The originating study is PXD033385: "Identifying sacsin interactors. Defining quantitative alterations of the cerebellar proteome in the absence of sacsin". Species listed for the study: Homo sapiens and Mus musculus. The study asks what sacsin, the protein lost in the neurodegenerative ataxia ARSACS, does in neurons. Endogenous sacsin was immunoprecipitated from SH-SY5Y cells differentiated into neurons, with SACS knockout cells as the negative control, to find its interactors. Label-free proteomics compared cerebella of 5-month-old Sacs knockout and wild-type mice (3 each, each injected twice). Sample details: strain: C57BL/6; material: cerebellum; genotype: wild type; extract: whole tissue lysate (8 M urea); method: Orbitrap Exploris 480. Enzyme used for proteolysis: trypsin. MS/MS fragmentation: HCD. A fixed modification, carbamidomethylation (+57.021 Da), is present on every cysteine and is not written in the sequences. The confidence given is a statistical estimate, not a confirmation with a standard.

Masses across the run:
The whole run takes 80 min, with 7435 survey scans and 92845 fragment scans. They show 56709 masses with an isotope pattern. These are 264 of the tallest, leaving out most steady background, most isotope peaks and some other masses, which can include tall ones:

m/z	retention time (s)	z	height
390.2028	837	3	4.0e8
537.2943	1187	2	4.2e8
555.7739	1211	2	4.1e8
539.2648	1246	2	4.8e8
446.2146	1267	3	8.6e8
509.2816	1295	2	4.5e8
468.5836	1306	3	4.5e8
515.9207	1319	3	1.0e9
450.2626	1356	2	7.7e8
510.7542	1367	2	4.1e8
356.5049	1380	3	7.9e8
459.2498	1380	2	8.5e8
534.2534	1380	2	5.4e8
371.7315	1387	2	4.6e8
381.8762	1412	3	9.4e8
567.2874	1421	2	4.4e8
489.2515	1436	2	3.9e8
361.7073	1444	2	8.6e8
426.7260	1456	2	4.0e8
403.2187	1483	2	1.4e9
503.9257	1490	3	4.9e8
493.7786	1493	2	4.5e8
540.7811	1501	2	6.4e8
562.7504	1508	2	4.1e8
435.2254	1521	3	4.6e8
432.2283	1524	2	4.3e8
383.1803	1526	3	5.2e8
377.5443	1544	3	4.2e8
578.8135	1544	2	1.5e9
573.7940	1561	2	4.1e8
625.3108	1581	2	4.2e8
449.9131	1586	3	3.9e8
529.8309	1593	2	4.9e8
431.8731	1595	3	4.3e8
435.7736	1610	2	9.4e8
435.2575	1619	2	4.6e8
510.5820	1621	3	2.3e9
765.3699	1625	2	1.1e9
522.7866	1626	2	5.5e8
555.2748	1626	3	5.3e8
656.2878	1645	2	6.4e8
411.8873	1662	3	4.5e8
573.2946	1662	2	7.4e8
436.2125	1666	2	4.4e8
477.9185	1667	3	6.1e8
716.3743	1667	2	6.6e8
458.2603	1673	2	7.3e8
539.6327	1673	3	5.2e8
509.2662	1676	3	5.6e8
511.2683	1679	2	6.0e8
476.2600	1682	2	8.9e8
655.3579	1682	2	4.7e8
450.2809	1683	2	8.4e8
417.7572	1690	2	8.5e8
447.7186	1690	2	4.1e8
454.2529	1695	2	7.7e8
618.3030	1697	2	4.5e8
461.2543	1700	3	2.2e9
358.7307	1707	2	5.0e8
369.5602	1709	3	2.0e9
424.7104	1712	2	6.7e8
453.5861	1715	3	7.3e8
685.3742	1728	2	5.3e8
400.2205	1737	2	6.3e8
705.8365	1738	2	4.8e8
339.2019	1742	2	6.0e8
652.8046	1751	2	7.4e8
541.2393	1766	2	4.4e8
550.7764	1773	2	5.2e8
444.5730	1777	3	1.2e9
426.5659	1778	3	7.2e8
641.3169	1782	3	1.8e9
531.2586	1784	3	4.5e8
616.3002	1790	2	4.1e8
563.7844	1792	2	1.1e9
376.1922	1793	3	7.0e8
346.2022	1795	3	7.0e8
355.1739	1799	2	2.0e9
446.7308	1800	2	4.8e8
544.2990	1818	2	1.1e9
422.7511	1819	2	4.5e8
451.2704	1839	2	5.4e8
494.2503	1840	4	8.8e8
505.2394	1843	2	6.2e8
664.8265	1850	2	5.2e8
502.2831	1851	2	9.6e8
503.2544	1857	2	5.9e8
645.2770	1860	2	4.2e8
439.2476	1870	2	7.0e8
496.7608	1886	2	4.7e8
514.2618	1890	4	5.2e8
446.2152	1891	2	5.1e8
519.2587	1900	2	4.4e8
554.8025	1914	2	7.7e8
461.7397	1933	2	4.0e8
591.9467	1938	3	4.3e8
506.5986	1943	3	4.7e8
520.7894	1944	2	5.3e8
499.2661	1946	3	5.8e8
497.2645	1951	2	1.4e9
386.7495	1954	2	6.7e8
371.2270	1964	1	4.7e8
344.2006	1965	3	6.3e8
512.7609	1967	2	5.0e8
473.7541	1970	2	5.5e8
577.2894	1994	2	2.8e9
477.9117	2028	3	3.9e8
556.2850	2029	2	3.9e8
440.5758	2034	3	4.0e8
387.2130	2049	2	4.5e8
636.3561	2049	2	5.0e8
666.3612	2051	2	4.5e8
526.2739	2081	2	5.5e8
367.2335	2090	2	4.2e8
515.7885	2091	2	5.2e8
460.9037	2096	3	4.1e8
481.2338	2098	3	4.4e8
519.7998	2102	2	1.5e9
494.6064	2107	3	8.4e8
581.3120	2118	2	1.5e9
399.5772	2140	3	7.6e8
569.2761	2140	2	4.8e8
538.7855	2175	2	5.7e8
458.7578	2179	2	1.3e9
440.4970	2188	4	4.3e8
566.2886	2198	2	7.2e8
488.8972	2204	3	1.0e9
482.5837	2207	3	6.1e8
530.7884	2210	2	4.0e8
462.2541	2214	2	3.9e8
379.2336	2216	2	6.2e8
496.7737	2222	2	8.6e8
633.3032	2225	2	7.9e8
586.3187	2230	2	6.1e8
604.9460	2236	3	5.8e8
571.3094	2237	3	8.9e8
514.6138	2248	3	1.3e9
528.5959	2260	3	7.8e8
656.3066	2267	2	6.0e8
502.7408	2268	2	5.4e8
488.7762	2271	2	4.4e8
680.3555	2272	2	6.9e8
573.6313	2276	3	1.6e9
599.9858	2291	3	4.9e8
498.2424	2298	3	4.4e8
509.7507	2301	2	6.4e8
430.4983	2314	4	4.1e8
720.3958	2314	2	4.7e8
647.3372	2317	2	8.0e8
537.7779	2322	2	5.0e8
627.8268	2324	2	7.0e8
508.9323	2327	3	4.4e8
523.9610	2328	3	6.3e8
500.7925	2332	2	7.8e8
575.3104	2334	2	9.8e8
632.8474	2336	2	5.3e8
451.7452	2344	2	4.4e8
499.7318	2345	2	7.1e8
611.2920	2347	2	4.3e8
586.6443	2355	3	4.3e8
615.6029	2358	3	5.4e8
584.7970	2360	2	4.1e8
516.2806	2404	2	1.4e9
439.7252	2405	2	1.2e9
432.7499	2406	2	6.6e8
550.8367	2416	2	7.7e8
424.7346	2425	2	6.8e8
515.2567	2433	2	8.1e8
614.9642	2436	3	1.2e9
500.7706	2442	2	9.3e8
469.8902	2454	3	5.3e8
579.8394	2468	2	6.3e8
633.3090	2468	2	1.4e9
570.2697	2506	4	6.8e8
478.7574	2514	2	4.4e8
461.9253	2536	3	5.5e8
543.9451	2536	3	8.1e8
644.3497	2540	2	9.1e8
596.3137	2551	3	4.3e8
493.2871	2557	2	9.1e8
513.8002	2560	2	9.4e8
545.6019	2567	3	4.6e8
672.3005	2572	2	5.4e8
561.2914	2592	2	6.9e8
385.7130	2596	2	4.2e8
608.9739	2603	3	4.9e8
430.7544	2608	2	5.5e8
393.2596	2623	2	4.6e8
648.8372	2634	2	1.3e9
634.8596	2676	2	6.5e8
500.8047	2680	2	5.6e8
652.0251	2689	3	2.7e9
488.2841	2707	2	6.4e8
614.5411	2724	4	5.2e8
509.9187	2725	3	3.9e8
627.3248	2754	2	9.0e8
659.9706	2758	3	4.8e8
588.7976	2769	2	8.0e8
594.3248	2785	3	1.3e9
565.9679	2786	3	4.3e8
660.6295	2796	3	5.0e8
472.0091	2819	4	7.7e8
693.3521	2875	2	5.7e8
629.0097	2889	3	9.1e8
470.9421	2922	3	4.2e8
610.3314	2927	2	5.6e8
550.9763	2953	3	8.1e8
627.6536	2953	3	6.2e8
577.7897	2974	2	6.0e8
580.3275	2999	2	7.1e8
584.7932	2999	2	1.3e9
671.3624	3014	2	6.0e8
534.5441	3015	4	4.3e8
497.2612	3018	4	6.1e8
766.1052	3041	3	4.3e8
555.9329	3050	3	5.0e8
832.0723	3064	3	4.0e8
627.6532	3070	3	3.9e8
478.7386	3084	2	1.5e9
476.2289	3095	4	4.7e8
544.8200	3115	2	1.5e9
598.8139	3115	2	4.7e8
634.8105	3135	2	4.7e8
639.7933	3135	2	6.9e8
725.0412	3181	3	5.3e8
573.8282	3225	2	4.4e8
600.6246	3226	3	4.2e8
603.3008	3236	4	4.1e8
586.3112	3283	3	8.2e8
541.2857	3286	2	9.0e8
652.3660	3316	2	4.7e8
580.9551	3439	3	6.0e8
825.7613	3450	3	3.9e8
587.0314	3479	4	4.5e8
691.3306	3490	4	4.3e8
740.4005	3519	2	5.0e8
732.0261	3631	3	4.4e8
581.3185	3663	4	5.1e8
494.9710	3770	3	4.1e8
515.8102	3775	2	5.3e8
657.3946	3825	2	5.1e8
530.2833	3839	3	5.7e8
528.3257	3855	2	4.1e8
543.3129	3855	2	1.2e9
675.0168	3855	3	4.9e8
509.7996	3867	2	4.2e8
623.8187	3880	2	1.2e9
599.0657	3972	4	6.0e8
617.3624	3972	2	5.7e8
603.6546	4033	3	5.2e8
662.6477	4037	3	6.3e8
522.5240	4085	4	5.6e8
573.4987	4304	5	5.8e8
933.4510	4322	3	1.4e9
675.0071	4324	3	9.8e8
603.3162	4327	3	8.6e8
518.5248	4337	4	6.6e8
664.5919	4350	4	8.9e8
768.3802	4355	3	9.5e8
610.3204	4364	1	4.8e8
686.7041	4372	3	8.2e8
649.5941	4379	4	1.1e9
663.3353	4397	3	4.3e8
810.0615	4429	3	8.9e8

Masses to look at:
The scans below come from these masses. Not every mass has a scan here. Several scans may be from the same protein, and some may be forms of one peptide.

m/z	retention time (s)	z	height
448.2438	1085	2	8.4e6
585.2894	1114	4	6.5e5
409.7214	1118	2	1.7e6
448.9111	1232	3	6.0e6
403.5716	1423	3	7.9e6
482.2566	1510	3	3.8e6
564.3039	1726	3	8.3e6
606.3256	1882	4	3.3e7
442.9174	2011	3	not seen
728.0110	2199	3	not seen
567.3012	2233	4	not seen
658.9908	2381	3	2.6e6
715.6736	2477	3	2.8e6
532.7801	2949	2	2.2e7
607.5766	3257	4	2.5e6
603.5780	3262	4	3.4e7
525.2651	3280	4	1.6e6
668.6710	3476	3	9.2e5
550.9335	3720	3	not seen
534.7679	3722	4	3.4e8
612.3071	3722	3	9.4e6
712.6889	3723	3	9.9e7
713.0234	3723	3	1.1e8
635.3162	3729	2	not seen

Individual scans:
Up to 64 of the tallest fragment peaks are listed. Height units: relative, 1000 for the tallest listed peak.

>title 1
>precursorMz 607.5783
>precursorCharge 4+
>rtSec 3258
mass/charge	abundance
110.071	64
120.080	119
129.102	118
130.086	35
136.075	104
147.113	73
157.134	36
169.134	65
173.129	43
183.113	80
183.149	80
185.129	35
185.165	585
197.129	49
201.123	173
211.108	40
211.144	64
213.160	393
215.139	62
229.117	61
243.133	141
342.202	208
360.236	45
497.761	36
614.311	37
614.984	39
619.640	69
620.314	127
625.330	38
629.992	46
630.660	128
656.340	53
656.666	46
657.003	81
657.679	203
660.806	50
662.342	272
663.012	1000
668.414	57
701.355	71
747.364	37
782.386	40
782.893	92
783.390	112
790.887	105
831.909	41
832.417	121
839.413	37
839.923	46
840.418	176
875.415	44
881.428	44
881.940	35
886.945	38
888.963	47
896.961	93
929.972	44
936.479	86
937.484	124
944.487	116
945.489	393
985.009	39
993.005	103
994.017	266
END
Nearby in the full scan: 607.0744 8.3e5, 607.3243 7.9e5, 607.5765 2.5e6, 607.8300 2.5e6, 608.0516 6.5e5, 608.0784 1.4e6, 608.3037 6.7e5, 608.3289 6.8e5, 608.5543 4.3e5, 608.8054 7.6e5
Fragment ions: 147.113: y1, 360.236: y3, 747.364: y6, 875.415: y7, 701.355: y11++, 782.893: y12++, 832.417: y13++, 888.963: y14++, 945.489: y15++, 630.660: y15+++, 994.017: y16++, 663.012: y16+++, 213.160: b2, 342.202: b3, 129.102: y1-H2O, 130.086: y1-NH3, 936.479: y15-H2O++, 985.009: y16-H2O++, 185.165: a2, 169.134: int. VP-CO, 183.113: int. PP[Oxidation]-CO, 197.129: int. VP, 201.123: int. EV-CO, 211.108: int. PP[Oxidation], 215.139: int. LE-CO, 229.117: int. EV, 243.133: int. LE, 136.075: Imm-Y, 783.390: y12++ M+1
Sequence: VLEVPP[Oxidation]IVYLRQEQEEEGRK
Reliability: 0.50
Close rivals: VLEVP[Oxidation]PIVYLRQEQEEEGRK (0.15)
Too few site-determining ions to place the modification firmly.

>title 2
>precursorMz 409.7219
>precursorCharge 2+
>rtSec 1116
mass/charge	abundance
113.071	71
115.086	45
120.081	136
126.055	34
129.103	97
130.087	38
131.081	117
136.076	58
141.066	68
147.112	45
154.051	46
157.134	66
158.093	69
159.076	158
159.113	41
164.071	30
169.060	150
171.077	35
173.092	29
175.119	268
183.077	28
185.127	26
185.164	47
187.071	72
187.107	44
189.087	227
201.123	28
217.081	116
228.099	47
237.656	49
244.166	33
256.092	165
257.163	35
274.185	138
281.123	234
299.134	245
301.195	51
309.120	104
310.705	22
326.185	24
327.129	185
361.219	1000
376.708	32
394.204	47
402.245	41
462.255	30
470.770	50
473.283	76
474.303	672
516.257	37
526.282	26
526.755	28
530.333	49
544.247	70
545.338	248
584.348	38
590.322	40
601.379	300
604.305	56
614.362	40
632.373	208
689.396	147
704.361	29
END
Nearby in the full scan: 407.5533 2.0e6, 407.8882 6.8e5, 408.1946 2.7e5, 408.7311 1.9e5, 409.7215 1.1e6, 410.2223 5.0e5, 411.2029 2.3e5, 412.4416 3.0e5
Fragment ions: 175.119: y1, 274.185: y2, 361.219: y3, 474.303: y4, 237.656: y4++, 545.338: y5, 632.373: y6, 689.396: y7, 187.071: b2, 158.093: y1-NH3, 257.163: y2-NH3, 614.362: y6-H2O, 169.060: b2-H2O, 256.092: b3-H2O, 327.129: b4-H2O, 159.076: a2, 157.134: int. AL-CO, 159.113: int. SV-CO, 185.127: int. AL, 187.107: int. SV, 201.123: int. LS
Sequence: EGSALSVR
Reliability: 0.99

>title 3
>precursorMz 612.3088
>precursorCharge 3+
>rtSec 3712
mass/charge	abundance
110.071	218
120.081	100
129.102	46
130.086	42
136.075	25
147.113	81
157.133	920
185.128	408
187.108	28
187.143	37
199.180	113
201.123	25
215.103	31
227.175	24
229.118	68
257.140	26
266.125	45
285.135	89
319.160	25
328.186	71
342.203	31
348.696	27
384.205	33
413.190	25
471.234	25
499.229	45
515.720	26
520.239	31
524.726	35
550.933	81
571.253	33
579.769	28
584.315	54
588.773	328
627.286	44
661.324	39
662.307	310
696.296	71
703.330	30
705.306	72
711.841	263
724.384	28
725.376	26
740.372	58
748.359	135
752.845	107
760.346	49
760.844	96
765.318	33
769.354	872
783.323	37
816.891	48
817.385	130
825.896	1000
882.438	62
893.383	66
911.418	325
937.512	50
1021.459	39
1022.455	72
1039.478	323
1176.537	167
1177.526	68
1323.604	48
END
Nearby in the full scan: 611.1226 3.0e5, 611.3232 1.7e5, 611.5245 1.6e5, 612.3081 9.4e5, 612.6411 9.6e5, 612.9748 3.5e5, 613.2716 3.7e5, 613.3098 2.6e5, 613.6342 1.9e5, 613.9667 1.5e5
Fragment ions: 147.113: y1, 319.160: y3, 661.324: y6, 748.359: y7, 911.418: y8, 1039.478: y9, 520.239: y9++, 1176.537: y10, 588.773: y10++, 1323.604: y11, 662.307: y11++, 711.841: y12++, 769.354: y13++, 825.896: y14++, 550.933: y14+++, 882.438: y15++, 185.128: b2, 129.102: y1-H2O, 130.086: y1-NH3, 1021.459: y9-H2O, 1022.455: y9-NH3, 579.769: y10-H2O++, 703.330: y12-NH3++, 760.346: y13-H2O++, 760.844: y13-NH3++, 816.891: y14-H2O++, 817.385: y14-NH3++, 157.133: a2, 187.108: int. DV-CO, 199.180: int. LI-CO, 201.123: int. ID-CO, 215.103: int. DV, 227.175: int. LI, 229.118: int. ID, 257.140: int. FH-CO, 266.125: int. HQ, 285.135: int. FH, 328.186: int. IDV, 342.203: int. LID, 384.205: int. VFH, 413.190: int. FHQ, 499.229: int. DVFH, 110.071: Imm-H, 120.081: Imm-F, 136.075: Imm-Y
Sequence: ALIDVFHQYSGREGDK
Reliability: 0.99

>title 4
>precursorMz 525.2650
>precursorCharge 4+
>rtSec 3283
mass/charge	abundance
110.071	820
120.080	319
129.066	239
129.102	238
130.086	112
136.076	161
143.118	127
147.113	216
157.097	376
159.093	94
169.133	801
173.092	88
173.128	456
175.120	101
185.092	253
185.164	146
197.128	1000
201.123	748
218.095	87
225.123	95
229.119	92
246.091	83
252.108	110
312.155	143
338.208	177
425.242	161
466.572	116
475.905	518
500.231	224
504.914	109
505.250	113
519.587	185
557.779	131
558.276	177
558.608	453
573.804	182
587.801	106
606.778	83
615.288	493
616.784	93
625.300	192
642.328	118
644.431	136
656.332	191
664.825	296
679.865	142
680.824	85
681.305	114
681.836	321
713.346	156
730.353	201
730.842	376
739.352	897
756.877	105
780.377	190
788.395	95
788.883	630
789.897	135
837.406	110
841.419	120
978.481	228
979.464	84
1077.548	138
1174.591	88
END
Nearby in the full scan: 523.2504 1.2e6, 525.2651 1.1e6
Fragment ions: 500.231: y4, 625.300: y10++, 681.836: y11++, 739.352: y12++, 788.883: y13++, 837.406: y14++, 558.608: y14+++, 225.123: b2, 338.208: b3, 425.242: b4, 616.784: y10-NH3++, 730.353: y12-H2O++, 730.842: y12-NH3++, 780.377: y13-NH3++, 197.128: a2, 312.155: int. PVD, 110.071: Imm-H
Sequence: [Glu->pyro-Glu]-EILSPVDIIDRNNHHNMV
Reliability: 0.40

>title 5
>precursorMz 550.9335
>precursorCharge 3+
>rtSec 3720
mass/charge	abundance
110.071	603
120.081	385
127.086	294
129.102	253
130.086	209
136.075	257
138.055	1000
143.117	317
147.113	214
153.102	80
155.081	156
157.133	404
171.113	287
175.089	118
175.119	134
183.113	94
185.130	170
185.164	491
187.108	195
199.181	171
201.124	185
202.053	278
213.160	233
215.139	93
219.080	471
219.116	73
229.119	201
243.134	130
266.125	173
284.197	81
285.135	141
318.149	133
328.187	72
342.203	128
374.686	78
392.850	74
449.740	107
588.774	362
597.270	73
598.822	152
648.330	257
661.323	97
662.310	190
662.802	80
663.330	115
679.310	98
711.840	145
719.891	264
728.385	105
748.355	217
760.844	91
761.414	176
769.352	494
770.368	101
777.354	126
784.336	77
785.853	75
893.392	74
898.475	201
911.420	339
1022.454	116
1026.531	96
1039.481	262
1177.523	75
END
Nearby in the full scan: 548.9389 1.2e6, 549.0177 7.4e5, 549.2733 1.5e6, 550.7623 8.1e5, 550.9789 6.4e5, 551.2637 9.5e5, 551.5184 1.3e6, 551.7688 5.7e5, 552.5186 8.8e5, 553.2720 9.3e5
Relative to scan 3, this peptide measures about 184.13 Da lighter. Recurring here: that scan's y6, y7, y8, y9, y10++, y11++, y12++ and y13++.
Fragment ions: 147.113: y1, 661.323: y6, 748.355: y7, 374.686: y7++, 911.420: y8, 1039.481: y9, 588.774: y10++, 662.310: y11++, 711.840: y12++, 769.352: y13++, 229.119: b2, 328.187: b3, 129.102: y1-H2O, 130.086: y1-NH3, 1022.454: y9-NH3, 760.844: y13-NH3++, 201.124: a2, 110.071: Imm-H, 120.081: Imm-F, 136.075: Imm-Y
Sequence: IDVFHQYSGREGDK
Reliability: 0.99

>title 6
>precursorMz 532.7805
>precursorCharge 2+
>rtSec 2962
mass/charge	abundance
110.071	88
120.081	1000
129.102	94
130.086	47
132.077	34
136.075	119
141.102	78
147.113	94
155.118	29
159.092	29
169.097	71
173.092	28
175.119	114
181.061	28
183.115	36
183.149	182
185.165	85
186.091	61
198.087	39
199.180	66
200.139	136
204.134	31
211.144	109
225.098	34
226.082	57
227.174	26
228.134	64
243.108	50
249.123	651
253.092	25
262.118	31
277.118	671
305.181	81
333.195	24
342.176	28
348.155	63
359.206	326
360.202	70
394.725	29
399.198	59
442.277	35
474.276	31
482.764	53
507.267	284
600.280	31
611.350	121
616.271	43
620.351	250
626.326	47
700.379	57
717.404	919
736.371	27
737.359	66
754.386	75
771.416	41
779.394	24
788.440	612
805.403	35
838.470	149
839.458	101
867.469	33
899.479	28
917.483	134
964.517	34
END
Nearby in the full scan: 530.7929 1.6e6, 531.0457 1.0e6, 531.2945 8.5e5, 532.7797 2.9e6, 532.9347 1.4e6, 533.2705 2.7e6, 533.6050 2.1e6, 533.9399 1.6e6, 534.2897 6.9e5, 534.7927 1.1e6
Fragment ions: 175.119: y1, 360.202: y3, 507.267: y4, 620.351: y5, 717.404: y6, 359.206: y6++, 788.440: y7, 394.725: y7++, 917.483: y8, 277.118: b2, 348.155: b3, 700.379: y6-NH3, 771.416: y7-NH3, 899.479: y8-H2O, 249.123: a2, 141.102: int. AP-CO, 169.097: int. AP, 183.149: int. PL-CO, 211.144: int. PL, 262.118: int. FN, 120.081: Imm-F
Sequence: FEAPLFNAR
Reliability: 0.99

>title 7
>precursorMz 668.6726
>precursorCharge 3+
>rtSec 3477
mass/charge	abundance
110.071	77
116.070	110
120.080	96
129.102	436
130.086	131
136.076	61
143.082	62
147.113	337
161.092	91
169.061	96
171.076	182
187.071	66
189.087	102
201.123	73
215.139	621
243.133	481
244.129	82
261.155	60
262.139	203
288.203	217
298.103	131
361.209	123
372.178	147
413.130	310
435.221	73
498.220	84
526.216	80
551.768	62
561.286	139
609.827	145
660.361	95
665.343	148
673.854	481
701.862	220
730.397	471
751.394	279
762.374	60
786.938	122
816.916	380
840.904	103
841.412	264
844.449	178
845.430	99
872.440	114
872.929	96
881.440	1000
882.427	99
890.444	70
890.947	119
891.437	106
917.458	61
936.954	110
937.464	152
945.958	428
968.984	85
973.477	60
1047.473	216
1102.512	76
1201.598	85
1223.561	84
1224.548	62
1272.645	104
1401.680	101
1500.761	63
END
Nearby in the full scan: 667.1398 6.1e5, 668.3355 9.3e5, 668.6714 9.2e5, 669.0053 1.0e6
Fragment ions: 147.113: y1, 262.139: y2, 361.209: y3, 561.286: y5, 660.361: y6, 917.458: y8, 701.862: y12++, 751.394: y13++, 816.916: y14++, 881.440: y15++, 945.958: y16++, 243.133: b2, 372.178: b3, 129.102: y1-H2O, 130.086: y1-NH3, 244.129: y2-H2O, 872.440: y15-H2O++, 872.929: y15-NH3++, 936.954: y16-H2O++, 215.139: a2, 201.123: int. VT
Sequence: LEEMVTRLDQEVAEVDK
Reliability: 0.90

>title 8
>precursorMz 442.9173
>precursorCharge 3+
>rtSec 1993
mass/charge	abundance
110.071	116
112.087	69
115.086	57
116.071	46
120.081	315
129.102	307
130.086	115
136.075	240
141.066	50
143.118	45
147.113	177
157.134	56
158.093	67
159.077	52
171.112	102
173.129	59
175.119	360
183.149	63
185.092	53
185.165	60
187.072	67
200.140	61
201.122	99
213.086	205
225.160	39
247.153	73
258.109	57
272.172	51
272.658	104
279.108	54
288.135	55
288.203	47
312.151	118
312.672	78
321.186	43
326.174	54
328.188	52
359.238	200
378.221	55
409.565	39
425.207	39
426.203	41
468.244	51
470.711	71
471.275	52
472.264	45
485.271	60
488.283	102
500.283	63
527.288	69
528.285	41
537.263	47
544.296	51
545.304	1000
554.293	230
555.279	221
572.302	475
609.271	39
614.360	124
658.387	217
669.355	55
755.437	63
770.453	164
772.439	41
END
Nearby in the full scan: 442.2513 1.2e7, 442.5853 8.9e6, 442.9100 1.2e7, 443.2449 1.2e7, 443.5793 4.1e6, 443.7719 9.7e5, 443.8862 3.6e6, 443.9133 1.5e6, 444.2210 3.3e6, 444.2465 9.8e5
Fragment ions: 175.119: y1, 288.203: y2, 359.238: y3, 488.283: y4, 545.304: y5, 658.387: y6, 755.437: y7, 378.221: y7++, 485.271: b4, 572.302: b5, 669.355: b6, 158.093: y1-NH3, 527.288: y5-H2O, 321.186: y6-NH3++, 225.160: b2-NH3, 468.244: b4-NH3, 554.293: b5-H2O, 555.279: b5-NH3, 326.174: b6-H2O++, 143.118: int. LG-CO, 159.077: int. GE-CO, 171.112: int. LG, 185.092: int. SP, 187.072: int. GE, 258.109: int. GEA, 112.087: Imm-R-NH3
Sequence: KLENSPLGEALR
Reliability: 0.99

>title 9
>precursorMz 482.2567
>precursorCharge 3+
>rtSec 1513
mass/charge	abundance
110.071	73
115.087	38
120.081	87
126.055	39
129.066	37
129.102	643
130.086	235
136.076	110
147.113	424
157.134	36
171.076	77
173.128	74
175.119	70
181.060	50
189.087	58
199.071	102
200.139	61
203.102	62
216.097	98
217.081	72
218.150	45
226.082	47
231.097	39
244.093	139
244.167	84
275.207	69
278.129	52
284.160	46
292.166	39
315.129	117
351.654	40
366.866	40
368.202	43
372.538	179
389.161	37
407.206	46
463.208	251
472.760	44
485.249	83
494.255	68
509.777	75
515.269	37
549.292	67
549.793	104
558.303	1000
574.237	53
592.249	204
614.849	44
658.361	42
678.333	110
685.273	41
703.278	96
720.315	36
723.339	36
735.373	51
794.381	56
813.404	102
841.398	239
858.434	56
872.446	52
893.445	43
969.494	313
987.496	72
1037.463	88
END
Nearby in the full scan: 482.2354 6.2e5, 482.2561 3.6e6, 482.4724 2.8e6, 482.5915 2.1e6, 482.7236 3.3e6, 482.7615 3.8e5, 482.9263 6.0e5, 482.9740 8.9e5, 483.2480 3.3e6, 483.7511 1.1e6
Fragment ions: 147.113: y1, 275.207: y2, 509.777: y7++, 558.303: y8++, 372.538: y8+++, 614.849: y9++, 658.361: y10++, 217.081: b2, 129.102: y1-H2O, 130.086: y1-NH3, 549.793: y8-NH3++, 199.071: b2-H2O, 189.087: a2, 368.202: int. PNR, 515.269: int. PNRF, 678.333: int. PNRFY, 841.398: int. PNRFYY, 120.081: Imm-F, 136.076: Imm-Y
Sequence: ESIPNRFYYKK
Reliability: 0.99

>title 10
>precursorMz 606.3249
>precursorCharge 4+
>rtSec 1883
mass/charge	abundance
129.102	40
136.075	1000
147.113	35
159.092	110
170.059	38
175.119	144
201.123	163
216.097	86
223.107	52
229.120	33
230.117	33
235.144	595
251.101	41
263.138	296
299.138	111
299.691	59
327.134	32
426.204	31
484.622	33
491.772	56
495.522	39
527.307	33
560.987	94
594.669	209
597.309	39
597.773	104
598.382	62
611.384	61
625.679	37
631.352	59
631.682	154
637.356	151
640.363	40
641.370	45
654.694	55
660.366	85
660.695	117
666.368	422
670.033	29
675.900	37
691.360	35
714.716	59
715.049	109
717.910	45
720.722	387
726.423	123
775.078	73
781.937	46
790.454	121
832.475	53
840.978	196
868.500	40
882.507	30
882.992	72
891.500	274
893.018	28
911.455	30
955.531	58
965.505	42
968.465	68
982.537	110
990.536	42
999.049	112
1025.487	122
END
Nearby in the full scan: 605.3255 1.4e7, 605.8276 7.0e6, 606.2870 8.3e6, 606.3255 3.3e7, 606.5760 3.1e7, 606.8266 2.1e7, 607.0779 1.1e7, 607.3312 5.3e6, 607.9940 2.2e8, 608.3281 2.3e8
Fragment ions: 175.119: y1, 598.382: y5, 299.691: y5++, 611.384: y11++, 675.900: y12++, 726.423: y13++, 484.622: y13+++, 790.454: y14++, 527.307: y14+++, 840.978: y15++, 560.987: y15+++, 891.500: y16++, 594.669: y16+++, 955.531: y17++, 637.356: y17+++, 999.049: y18++, 666.368: y18+++, 720.722: y19+++, 775.078: y20+++, 263.138: b2, 426.204: b3, 717.910: y13-NH3++, 781.937: y14-NH3++, 832.475: y15-NH3++, 882.507: y16-H2O++, 882.992: y16-NH3++, 990.536: y18-NH3++, 235.144: a2, 216.097: int. SQ, 223.107: int. YS-CO, 251.101: int. YS, 299.138: int. YY-CO, 327.134: int. YY, 136.075: Imm-Y
Sequence: VYYSQTTQTESRPLVAPGIRR
Reliability: 0.99

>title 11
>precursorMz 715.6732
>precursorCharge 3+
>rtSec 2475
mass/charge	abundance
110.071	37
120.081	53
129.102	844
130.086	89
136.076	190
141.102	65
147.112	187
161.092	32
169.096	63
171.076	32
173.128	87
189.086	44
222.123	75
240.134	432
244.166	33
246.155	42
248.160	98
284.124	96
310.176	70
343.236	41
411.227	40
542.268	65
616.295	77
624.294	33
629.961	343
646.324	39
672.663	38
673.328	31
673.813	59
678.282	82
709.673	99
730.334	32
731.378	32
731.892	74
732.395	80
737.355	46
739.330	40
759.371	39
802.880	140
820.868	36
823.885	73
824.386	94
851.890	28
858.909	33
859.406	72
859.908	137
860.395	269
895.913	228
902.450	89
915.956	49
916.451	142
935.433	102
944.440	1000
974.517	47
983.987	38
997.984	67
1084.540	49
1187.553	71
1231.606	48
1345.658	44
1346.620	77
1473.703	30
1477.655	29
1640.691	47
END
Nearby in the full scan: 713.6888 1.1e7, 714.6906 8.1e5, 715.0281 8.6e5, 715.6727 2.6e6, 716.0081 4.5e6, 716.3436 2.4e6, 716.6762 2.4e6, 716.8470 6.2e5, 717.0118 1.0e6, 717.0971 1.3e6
Fragment ions: 147.112: y1, 248.160: y2, 411.227: y3, 542.268: y4, 1084.540: y9, 1231.606: y10, 1345.658: y11, 673.328: y11++, 1473.703: y12, 737.355: y12++, 802.880: y13++, 860.395: y14++, 895.913: y15++, 944.440: y16++, 629.961: y16+++, 672.663: y17+++, 616.295: b11++, 129.102: y1-H2O, 130.086: y1-NH3, 851.890: y14-NH3++, 935.433: y16-H2O++, 240.134: b2-H2O, 169.096: b3-H2O++, 858.909: b15-H2O++, 709.673: precursor-H2O+++, 284.124: int. PAD, 120.081: Imm-F, 136.076: Imm-Y
Sequence: EKPADMQNFGLRTDMYTK
Reliability: 0.99

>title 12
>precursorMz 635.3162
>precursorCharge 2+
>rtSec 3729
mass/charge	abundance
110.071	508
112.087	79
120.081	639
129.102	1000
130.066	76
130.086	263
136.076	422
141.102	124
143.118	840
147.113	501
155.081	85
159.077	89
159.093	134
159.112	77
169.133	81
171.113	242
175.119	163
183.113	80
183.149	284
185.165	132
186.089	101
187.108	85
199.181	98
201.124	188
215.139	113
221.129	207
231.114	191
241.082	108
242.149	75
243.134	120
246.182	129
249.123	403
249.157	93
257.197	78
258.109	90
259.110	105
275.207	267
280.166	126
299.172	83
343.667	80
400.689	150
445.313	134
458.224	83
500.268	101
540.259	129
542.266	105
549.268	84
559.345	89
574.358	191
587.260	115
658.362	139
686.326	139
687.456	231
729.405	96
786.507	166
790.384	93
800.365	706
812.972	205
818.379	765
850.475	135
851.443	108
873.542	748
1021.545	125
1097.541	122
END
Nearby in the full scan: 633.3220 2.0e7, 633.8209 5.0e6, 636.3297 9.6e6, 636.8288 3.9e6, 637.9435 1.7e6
Fragment ions: -
Sequence: no reliable match

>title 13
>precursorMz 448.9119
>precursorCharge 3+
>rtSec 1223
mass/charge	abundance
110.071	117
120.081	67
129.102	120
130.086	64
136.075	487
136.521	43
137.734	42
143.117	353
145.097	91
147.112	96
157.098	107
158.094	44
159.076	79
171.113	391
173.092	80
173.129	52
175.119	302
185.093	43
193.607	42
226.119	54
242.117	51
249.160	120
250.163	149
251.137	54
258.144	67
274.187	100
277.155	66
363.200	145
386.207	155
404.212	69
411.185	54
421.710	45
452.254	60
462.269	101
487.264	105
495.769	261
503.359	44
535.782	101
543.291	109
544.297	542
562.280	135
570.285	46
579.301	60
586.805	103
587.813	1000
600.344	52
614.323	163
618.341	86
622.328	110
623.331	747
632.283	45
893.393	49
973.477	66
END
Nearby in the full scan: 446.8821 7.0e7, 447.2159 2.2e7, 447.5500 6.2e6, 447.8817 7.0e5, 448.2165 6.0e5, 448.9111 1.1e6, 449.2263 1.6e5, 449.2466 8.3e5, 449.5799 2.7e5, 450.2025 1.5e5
Fragment ions: 175.119: y1, 274.187: y2, 462.269: y4, 452.254: y8++, 495.769: y9++, 544.297: y10++, 363.200: y10+++, 587.813: y11++, 623.331: y12++, 171.113: b2, 258.144: b3, 158.094: y1-NH3, 535.782: y10-NH3++, 579.301: y11-NH3++, 614.323: y12-H2O++, 143.117: a2, 157.098: int. SP-CO, 159.076: int. AS, 185.093: int. SP
Sequence: VASPSGLRDSTVR
Reliability: 0.99

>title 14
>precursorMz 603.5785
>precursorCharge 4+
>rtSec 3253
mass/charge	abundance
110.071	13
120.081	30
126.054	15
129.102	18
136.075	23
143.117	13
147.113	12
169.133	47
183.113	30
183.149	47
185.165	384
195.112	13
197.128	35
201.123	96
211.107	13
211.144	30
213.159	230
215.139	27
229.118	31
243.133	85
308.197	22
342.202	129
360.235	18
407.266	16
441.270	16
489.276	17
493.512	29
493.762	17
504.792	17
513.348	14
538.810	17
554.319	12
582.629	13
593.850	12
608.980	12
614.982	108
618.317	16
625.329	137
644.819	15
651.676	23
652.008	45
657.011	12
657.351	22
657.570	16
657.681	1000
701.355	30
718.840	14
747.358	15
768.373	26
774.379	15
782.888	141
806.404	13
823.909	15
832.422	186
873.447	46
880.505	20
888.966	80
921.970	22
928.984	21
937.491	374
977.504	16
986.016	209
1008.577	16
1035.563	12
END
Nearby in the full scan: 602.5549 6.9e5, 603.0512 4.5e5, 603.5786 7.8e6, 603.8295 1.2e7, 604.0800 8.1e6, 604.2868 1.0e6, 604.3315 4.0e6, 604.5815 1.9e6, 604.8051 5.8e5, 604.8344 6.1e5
Fragment ions: 147.113: y1, 360.235: y3, 489.276: y4, 618.317: y5, 747.358: y6, 644.819: y10++, 701.355: y11++, 782.888: y12++, 832.422: y13++, 888.966: y14++, 937.491: y15++, 625.329: y15+++, 986.016: y16++, 657.681: y16+++, 213.159: b2, 342.202: b3, 441.270: b4, 129.102: y1-H2O, 774.379: y12-NH3++, 823.909: y13-NH3++, 928.984: y15-NH3++, 977.504: y16-NH3++, 185.165: a2, 169.133: int. VP-CO, 183.149: int. PI-CO, 195.112: int. PP, 197.128: int. VP, 201.123: int. EV-CO, 211.107: int. EV-H2O, 211.144: int. PI, 215.139: int. LE-CO, 229.118: int. EV, 243.133: int. LE, 308.197: int. PPI, 407.266: int. VPPI, 136.075: Imm-Y
Sequence: VLEVPPIVYLRQEQEEEGRK
Reliability: 0.99

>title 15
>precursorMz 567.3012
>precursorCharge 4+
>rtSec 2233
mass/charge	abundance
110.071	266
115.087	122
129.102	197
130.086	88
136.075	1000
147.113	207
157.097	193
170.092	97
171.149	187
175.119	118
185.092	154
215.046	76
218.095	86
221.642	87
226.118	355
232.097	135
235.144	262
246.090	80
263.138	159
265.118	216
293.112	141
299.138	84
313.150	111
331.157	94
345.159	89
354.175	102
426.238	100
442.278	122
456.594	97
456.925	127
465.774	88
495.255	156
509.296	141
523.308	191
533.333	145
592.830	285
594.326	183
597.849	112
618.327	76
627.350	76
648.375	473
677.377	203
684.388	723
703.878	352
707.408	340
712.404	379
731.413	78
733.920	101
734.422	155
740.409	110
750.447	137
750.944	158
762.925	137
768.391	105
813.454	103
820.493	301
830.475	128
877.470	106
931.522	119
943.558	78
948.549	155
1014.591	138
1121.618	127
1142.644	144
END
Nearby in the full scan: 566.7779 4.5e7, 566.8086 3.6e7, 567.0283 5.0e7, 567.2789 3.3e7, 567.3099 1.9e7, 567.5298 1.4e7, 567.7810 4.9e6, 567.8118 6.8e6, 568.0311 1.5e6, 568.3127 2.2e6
Against scan 10, the neutral mass is about 156.09 Da lighter. The peaks in common include that scan's b2 and y1. Shifted by that mass, divided by the ion's charge: scan 10's y5 to 442.278 (y4 here), y5++ to 221.642 (y4++ here), y11++ to 533.333 (y10++ here), y12++ to 597.849 (y11++ here), y13++ to 648.375 (y12++ here).
Fragment ions: 175.119: y1, 442.278: y4, 221.642: y4++, 533.333: y10++, 597.849: y11++, 648.375: y12++, 712.404: y13++, 762.925: y14++, 813.454: y15++, 877.470: y16++, 263.138: b2, 235.144: a2, 226.118: int. APG, 136.075: Imm-Y
Sequence: VYYSQTTQTESRPLVAPGIR
Reliability: 0.99

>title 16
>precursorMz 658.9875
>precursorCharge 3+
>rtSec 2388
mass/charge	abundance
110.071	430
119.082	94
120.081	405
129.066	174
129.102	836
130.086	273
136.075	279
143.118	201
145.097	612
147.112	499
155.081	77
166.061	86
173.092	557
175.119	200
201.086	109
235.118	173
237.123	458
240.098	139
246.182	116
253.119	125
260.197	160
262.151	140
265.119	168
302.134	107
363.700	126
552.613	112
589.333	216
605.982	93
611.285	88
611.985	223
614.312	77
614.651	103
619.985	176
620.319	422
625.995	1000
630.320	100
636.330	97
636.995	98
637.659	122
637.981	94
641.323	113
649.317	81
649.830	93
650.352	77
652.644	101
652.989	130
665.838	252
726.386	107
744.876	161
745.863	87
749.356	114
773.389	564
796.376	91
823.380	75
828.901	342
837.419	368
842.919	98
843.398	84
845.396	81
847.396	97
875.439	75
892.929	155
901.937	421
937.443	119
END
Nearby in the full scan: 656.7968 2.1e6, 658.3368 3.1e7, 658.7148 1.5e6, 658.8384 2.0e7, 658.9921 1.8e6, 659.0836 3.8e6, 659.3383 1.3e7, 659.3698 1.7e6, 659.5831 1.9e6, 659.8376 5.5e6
Fragment ions: 147.112: y1, 260.197: y2, 650.352: y5, 665.838: y10++, 744.876: y12++, 773.389: y13++, 837.419: y14++, 901.937: y15++, 173.092: b2, 302.134: b3, 129.102: y1-H2O, 130.086: y1-NH3, 796.376: y6-NH3, 828.901: y14-NH3++, 892.929: y15-H2O++, 155.081: b2-H2O, 145.097: a2, 652.989: precursor-H2O+++, 201.086: int. AE, 120.081: Imm-F, 136.075: Imm-Y
Sequence: TAEQGGTPTRYYFENLK
Reliability: 0.99

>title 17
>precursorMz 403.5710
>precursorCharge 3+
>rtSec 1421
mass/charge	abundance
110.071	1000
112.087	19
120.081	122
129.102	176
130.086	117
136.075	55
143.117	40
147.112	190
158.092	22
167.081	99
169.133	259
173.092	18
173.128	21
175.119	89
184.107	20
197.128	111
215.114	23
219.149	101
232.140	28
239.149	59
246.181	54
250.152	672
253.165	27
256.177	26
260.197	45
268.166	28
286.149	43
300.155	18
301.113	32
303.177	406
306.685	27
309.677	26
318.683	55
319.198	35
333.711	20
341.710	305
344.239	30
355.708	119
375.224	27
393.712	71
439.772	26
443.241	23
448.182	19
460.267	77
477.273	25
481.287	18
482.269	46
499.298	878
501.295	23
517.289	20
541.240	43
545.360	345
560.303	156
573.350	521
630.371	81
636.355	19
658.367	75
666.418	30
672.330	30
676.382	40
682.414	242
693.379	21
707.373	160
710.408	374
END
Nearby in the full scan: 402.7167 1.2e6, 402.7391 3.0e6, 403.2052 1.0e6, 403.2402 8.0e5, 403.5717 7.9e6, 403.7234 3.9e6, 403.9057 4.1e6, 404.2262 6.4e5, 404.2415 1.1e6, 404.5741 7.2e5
Fragment ions: 175.119: y1, 232.140: y2, 303.177: y3, 499.298: y5, 250.152: y5++, 636.355: y6, 318.683: y6++, 375.224: y7++, 477.273: y9++, 256.177: b2, 460.267: b4, 573.350: b5, 710.408: b6, 355.708: b6++, 158.092: y1-NH3, 215.114: y2-NH3, 286.149: y3-NH3, 482.269: y5-NH3, 239.149: b2-NH3, 120.081: b2-NH3++, 443.241: b4-NH3, 693.379: b6-NH3, 682.414: a6, 169.133: int. PV-CO, 197.128: int. PV, 268.166: int. PVA, 110.071: Imm-H, 112.087: Imm-R-NH3
Sequence: VRFGIHPVAGR
Reliability: 0.99

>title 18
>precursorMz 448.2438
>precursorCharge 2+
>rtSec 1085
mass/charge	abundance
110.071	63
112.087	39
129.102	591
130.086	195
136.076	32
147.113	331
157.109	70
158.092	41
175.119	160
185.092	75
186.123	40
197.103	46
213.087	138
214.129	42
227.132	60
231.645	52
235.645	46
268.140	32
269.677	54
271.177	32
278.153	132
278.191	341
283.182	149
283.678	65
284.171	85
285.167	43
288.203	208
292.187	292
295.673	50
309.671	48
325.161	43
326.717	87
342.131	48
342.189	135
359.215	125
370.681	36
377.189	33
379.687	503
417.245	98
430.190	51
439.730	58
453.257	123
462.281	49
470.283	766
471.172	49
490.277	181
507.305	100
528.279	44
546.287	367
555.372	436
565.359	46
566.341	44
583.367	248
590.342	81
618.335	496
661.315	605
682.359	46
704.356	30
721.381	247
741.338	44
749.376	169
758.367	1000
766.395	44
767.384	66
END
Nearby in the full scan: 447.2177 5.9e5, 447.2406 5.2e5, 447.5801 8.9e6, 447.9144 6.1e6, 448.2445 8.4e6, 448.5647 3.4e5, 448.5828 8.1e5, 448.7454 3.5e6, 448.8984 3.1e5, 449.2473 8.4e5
Fragment ions: 147.113: y1, 278.153: y2, 682.359: y5, 214.129: b2, 377.189: b3, 490.277: b4, 618.335: b5, 309.671: b5++, 749.376: b6, 129.102: y1-H2O, 130.086: y1-NH3, 197.103: b2-NH3, 462.281: a4, 590.342: a5, 721.381: a6, 439.730: precursor-NH3++, 112.087: Imm-R-NH3, 136.076: Imm-Y
Sequence: GRYLQMK
Reliability: 0.98

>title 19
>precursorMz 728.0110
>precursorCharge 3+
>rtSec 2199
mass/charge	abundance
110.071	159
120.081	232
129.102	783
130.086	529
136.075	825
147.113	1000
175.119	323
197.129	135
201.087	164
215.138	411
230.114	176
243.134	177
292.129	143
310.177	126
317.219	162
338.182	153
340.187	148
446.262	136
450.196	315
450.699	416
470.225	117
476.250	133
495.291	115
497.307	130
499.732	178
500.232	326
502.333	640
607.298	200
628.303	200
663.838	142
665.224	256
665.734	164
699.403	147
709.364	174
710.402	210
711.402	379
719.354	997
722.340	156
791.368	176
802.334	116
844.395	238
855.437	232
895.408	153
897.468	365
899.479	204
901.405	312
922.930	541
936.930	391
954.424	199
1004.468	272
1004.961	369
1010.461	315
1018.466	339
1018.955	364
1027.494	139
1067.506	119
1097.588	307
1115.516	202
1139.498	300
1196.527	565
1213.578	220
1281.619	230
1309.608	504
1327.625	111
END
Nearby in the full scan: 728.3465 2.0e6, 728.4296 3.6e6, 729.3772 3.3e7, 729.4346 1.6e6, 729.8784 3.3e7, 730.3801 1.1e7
Fragment ions: 147.113: y1, 310.177: y2, 1115.516: y9, 628.303: b6, 791.368: b7, 954.424: b8, 1067.506: b9, 844.395: b14++, 901.405: b15++, 936.930: b16++, 1018.466: b17++, 129.102: y1-H2O, 130.086: y1-NH3, 722.340: precursor-NH3+++, 136.075: Imm-Y
Sequence: AIDRGDYYLEGYRDNAYK
Reliability: 0.90

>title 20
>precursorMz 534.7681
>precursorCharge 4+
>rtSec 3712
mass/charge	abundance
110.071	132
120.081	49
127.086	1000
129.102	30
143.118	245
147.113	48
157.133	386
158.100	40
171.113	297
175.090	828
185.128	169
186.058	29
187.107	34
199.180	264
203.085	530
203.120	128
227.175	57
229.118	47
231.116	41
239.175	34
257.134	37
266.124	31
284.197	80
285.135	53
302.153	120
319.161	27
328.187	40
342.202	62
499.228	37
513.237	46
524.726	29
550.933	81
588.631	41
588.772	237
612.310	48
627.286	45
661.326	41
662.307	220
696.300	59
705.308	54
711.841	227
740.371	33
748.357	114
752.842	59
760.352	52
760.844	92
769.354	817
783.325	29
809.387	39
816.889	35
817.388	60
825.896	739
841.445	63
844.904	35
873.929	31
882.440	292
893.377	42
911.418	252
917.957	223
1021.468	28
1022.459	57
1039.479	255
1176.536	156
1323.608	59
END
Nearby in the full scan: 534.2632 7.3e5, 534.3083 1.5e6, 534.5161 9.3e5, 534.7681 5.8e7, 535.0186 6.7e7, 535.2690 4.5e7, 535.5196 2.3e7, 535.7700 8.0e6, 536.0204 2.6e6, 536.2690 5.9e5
Compared with scan 3, the neutral mass is about 301.14 Da heavier. The two peak together, so the shorter may have broken off the longer in the ion source. Shared peaks include that scan's y10++, y11, y11++, y12++, y13++, y14++, y14+++ and y15++.
Fragment ions: 147.113: y1, 319.161: y3, 661.326: y6, 748.357: y7, 911.418: y8, 1039.479: y9, 1176.536: y10, 588.772: y10++, 1323.608: y11, 662.307: y11++, 711.841: y12++, 769.354: y13++, 513.237: y13+++, 825.896: y14++, 550.933: y14+++, 882.440: y15++, 588.631: y15+++, 917.957: y16++, 612.310: y16+++, 203.085: b2, 302.153: b3, 129.102: y1-H2O, 1021.468: y9-H2O, 1022.459: y9-NH3, 760.352: y13-H2O++, 760.844: y13-NH3++, 816.889: y14-H2O++, 817.388: y14-NH3++, 873.929: y15-NH3++, 175.090: a2, 143.118: int. VA-CO, 157.133: int. AL-CO, 171.113: int. VA, 185.128: int. AL, 199.180: int. LI-CO, 203.120: int. MV-CO, 227.175: int. LI, 229.118: int. ID, 231.116: int. MV, 266.124: int. HQ, 284.197: int. VAL, 285.135: int. FH, 328.187: int. IDV, 342.202: int. LID, 499.228: int. DVFH, 110.071: Imm-H, 120.081: Imm-F
Sequence: AMVALIDVFHQYSGREGDK
Reliability: 0.99

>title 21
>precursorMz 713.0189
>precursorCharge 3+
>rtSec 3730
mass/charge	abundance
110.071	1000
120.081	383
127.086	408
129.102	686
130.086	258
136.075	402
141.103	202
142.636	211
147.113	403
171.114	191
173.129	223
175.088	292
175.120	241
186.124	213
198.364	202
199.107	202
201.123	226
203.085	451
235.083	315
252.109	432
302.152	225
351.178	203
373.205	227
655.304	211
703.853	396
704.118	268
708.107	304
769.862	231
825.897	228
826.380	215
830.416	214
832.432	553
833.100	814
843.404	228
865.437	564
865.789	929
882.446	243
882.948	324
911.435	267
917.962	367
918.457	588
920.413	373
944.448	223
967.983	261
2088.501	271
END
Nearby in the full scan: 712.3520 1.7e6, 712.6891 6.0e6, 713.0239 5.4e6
Compared with scan 20, the neutral mass is about 0.99 Da heavier. Recurring here: scan 20's b2, b3, y1 and y8. Shifted by that mass, divided by the ion's charge: that scan's y13++ to 769.862, y14++ to 826.380, y15++ to 882.948, y16++ to 918.457.
Fragment ions: 147.113: y1, 911.435: y8, 769.862: y13++, 826.380: y14++, 882.948: y15++, 918.457: y16++, 967.983: y17++, 203.085: b2, 302.152: b3, 129.102: y1-H2O, 130.086: y1-NH3, 175.088: a2, 110.071: Imm-H, 120.081: Imm-F, 136.075: Imm-Y
Sequence: AMVALIDVFHQ[Deamidated]YSGREGDK
Reliability: 0.65
Close rivals: AMVALIDVFHQYSGREGDK as its M+1 isotope (0.15)
The 1 Da shift has two readings: isotope or deamidation.

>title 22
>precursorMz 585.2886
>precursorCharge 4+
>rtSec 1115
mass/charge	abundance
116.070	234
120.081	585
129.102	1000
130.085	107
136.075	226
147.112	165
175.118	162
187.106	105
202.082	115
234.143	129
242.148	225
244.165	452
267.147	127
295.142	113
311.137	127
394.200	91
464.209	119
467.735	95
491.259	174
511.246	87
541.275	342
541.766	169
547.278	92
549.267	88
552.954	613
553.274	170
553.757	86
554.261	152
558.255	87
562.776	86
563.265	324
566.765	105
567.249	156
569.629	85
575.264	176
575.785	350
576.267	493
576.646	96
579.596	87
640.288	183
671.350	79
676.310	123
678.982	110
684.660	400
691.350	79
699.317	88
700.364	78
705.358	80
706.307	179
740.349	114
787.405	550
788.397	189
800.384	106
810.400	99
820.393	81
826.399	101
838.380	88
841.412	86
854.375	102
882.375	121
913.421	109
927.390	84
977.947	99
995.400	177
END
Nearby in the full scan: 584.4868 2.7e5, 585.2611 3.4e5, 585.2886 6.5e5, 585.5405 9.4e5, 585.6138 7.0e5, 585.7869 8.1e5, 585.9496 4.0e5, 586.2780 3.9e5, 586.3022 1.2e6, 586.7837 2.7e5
Fragment ions: 147.112: y1, 234.143: y2, 511.246: y4, 640.288: y5, 810.400: y7, 705.358: y12++, 820.393: y14++, 547.278: y14+++, 913.421: y16++, 977.947: y17++, 684.660: y18+++, 699.317: b7, 800.384: b8, 700.364: b13++, 129.102: y1-H2O, 130.085: y1-NH3, 691.350: b13-H2O++, 841.412: b16-NH3++, 136.075: Imm-Y
Sequence: GTKPEGETEVKKDEAVENYSK
Reliability: 0.99

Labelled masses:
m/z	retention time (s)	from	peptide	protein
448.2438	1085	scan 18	GRYLQMK	Acot7
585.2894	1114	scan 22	GTKPEGETEVKKDEAVENYSK	Strbp
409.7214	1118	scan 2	EGSALSVR	Kcnj10
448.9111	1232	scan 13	VASPSGLRDSTVR	Kcnj10
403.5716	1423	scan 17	VRFGIHPVAGR	Nnt
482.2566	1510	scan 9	ESIPNRFYYKK	Enpp6
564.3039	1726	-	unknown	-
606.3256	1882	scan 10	VYYSQTTQTESRPLVAPGIRR	Kcnj10
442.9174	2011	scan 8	KLENSPLGEALR	Ociad1
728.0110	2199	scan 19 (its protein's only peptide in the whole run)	AIDRGDYYLEGYRDNAYK	Pcmtd1 (rests on one peptide)
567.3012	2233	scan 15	VYYSQTTQTESRPLVAPGIR	Kcnj10
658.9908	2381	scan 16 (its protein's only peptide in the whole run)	TAEQGGTPTRYYFENLK	Vps13d (rests on one peptide)
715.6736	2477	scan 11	EKPADMQNFGLRTDMYTK	Smarcc2
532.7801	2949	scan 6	FEAPLFNAR	Ndufs1
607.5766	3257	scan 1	VLEVPP[Oxidation]IVYLRQEQEEEGRK (only a guess)	Acot7, if the peptide is right
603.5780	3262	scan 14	VLEVPPIVYLRQEQEEEGRK	Acot7
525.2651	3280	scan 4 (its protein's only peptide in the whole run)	[Glu->pyro-Glu]-EILSPVDIIDRNNHHNMV (only a guess)	Plpp3, if the peptide is right (rests on one peptide)
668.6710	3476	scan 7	LEEMVTRLDQEVAEVDK	Tsg101
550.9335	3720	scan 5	IDVFHQYSGREGDK	S100b
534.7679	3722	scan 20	AMVALIDVFHQYSGREGDK	S100b
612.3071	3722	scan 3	ALIDVFHQYSGREGDK	S100b
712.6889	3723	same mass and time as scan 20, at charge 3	AMVALIDVFHQYSGREGDK	S100b
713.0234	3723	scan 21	AMVALIDVFHQ[Deamidated]YSGREGDK (uncertain)	S100b
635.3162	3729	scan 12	unknown	-

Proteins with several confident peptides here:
- Scans 2, 10, 13 and 15: 4 peptides of ATP-sensitive inward rectifier potassium channel 10 (Kcnj10, Q9JM63). These scans cover residues 7-27, 336-348 and 368-375 of its 379 residues.
- Scans 3, 5, 20 and 21: 3 peptides of Protein S100-B (S100b, P50114). These scans cover residues 7-25 of its 92 residues.
- Scans 14 and 18: 2 peptides of Cytosolic acyl coenzyme A thioester hydrolase (Acot7, Q91V12). These scans cover residues 174-193 and 364-370 of its 381 residues. Scan 1 may belong here too.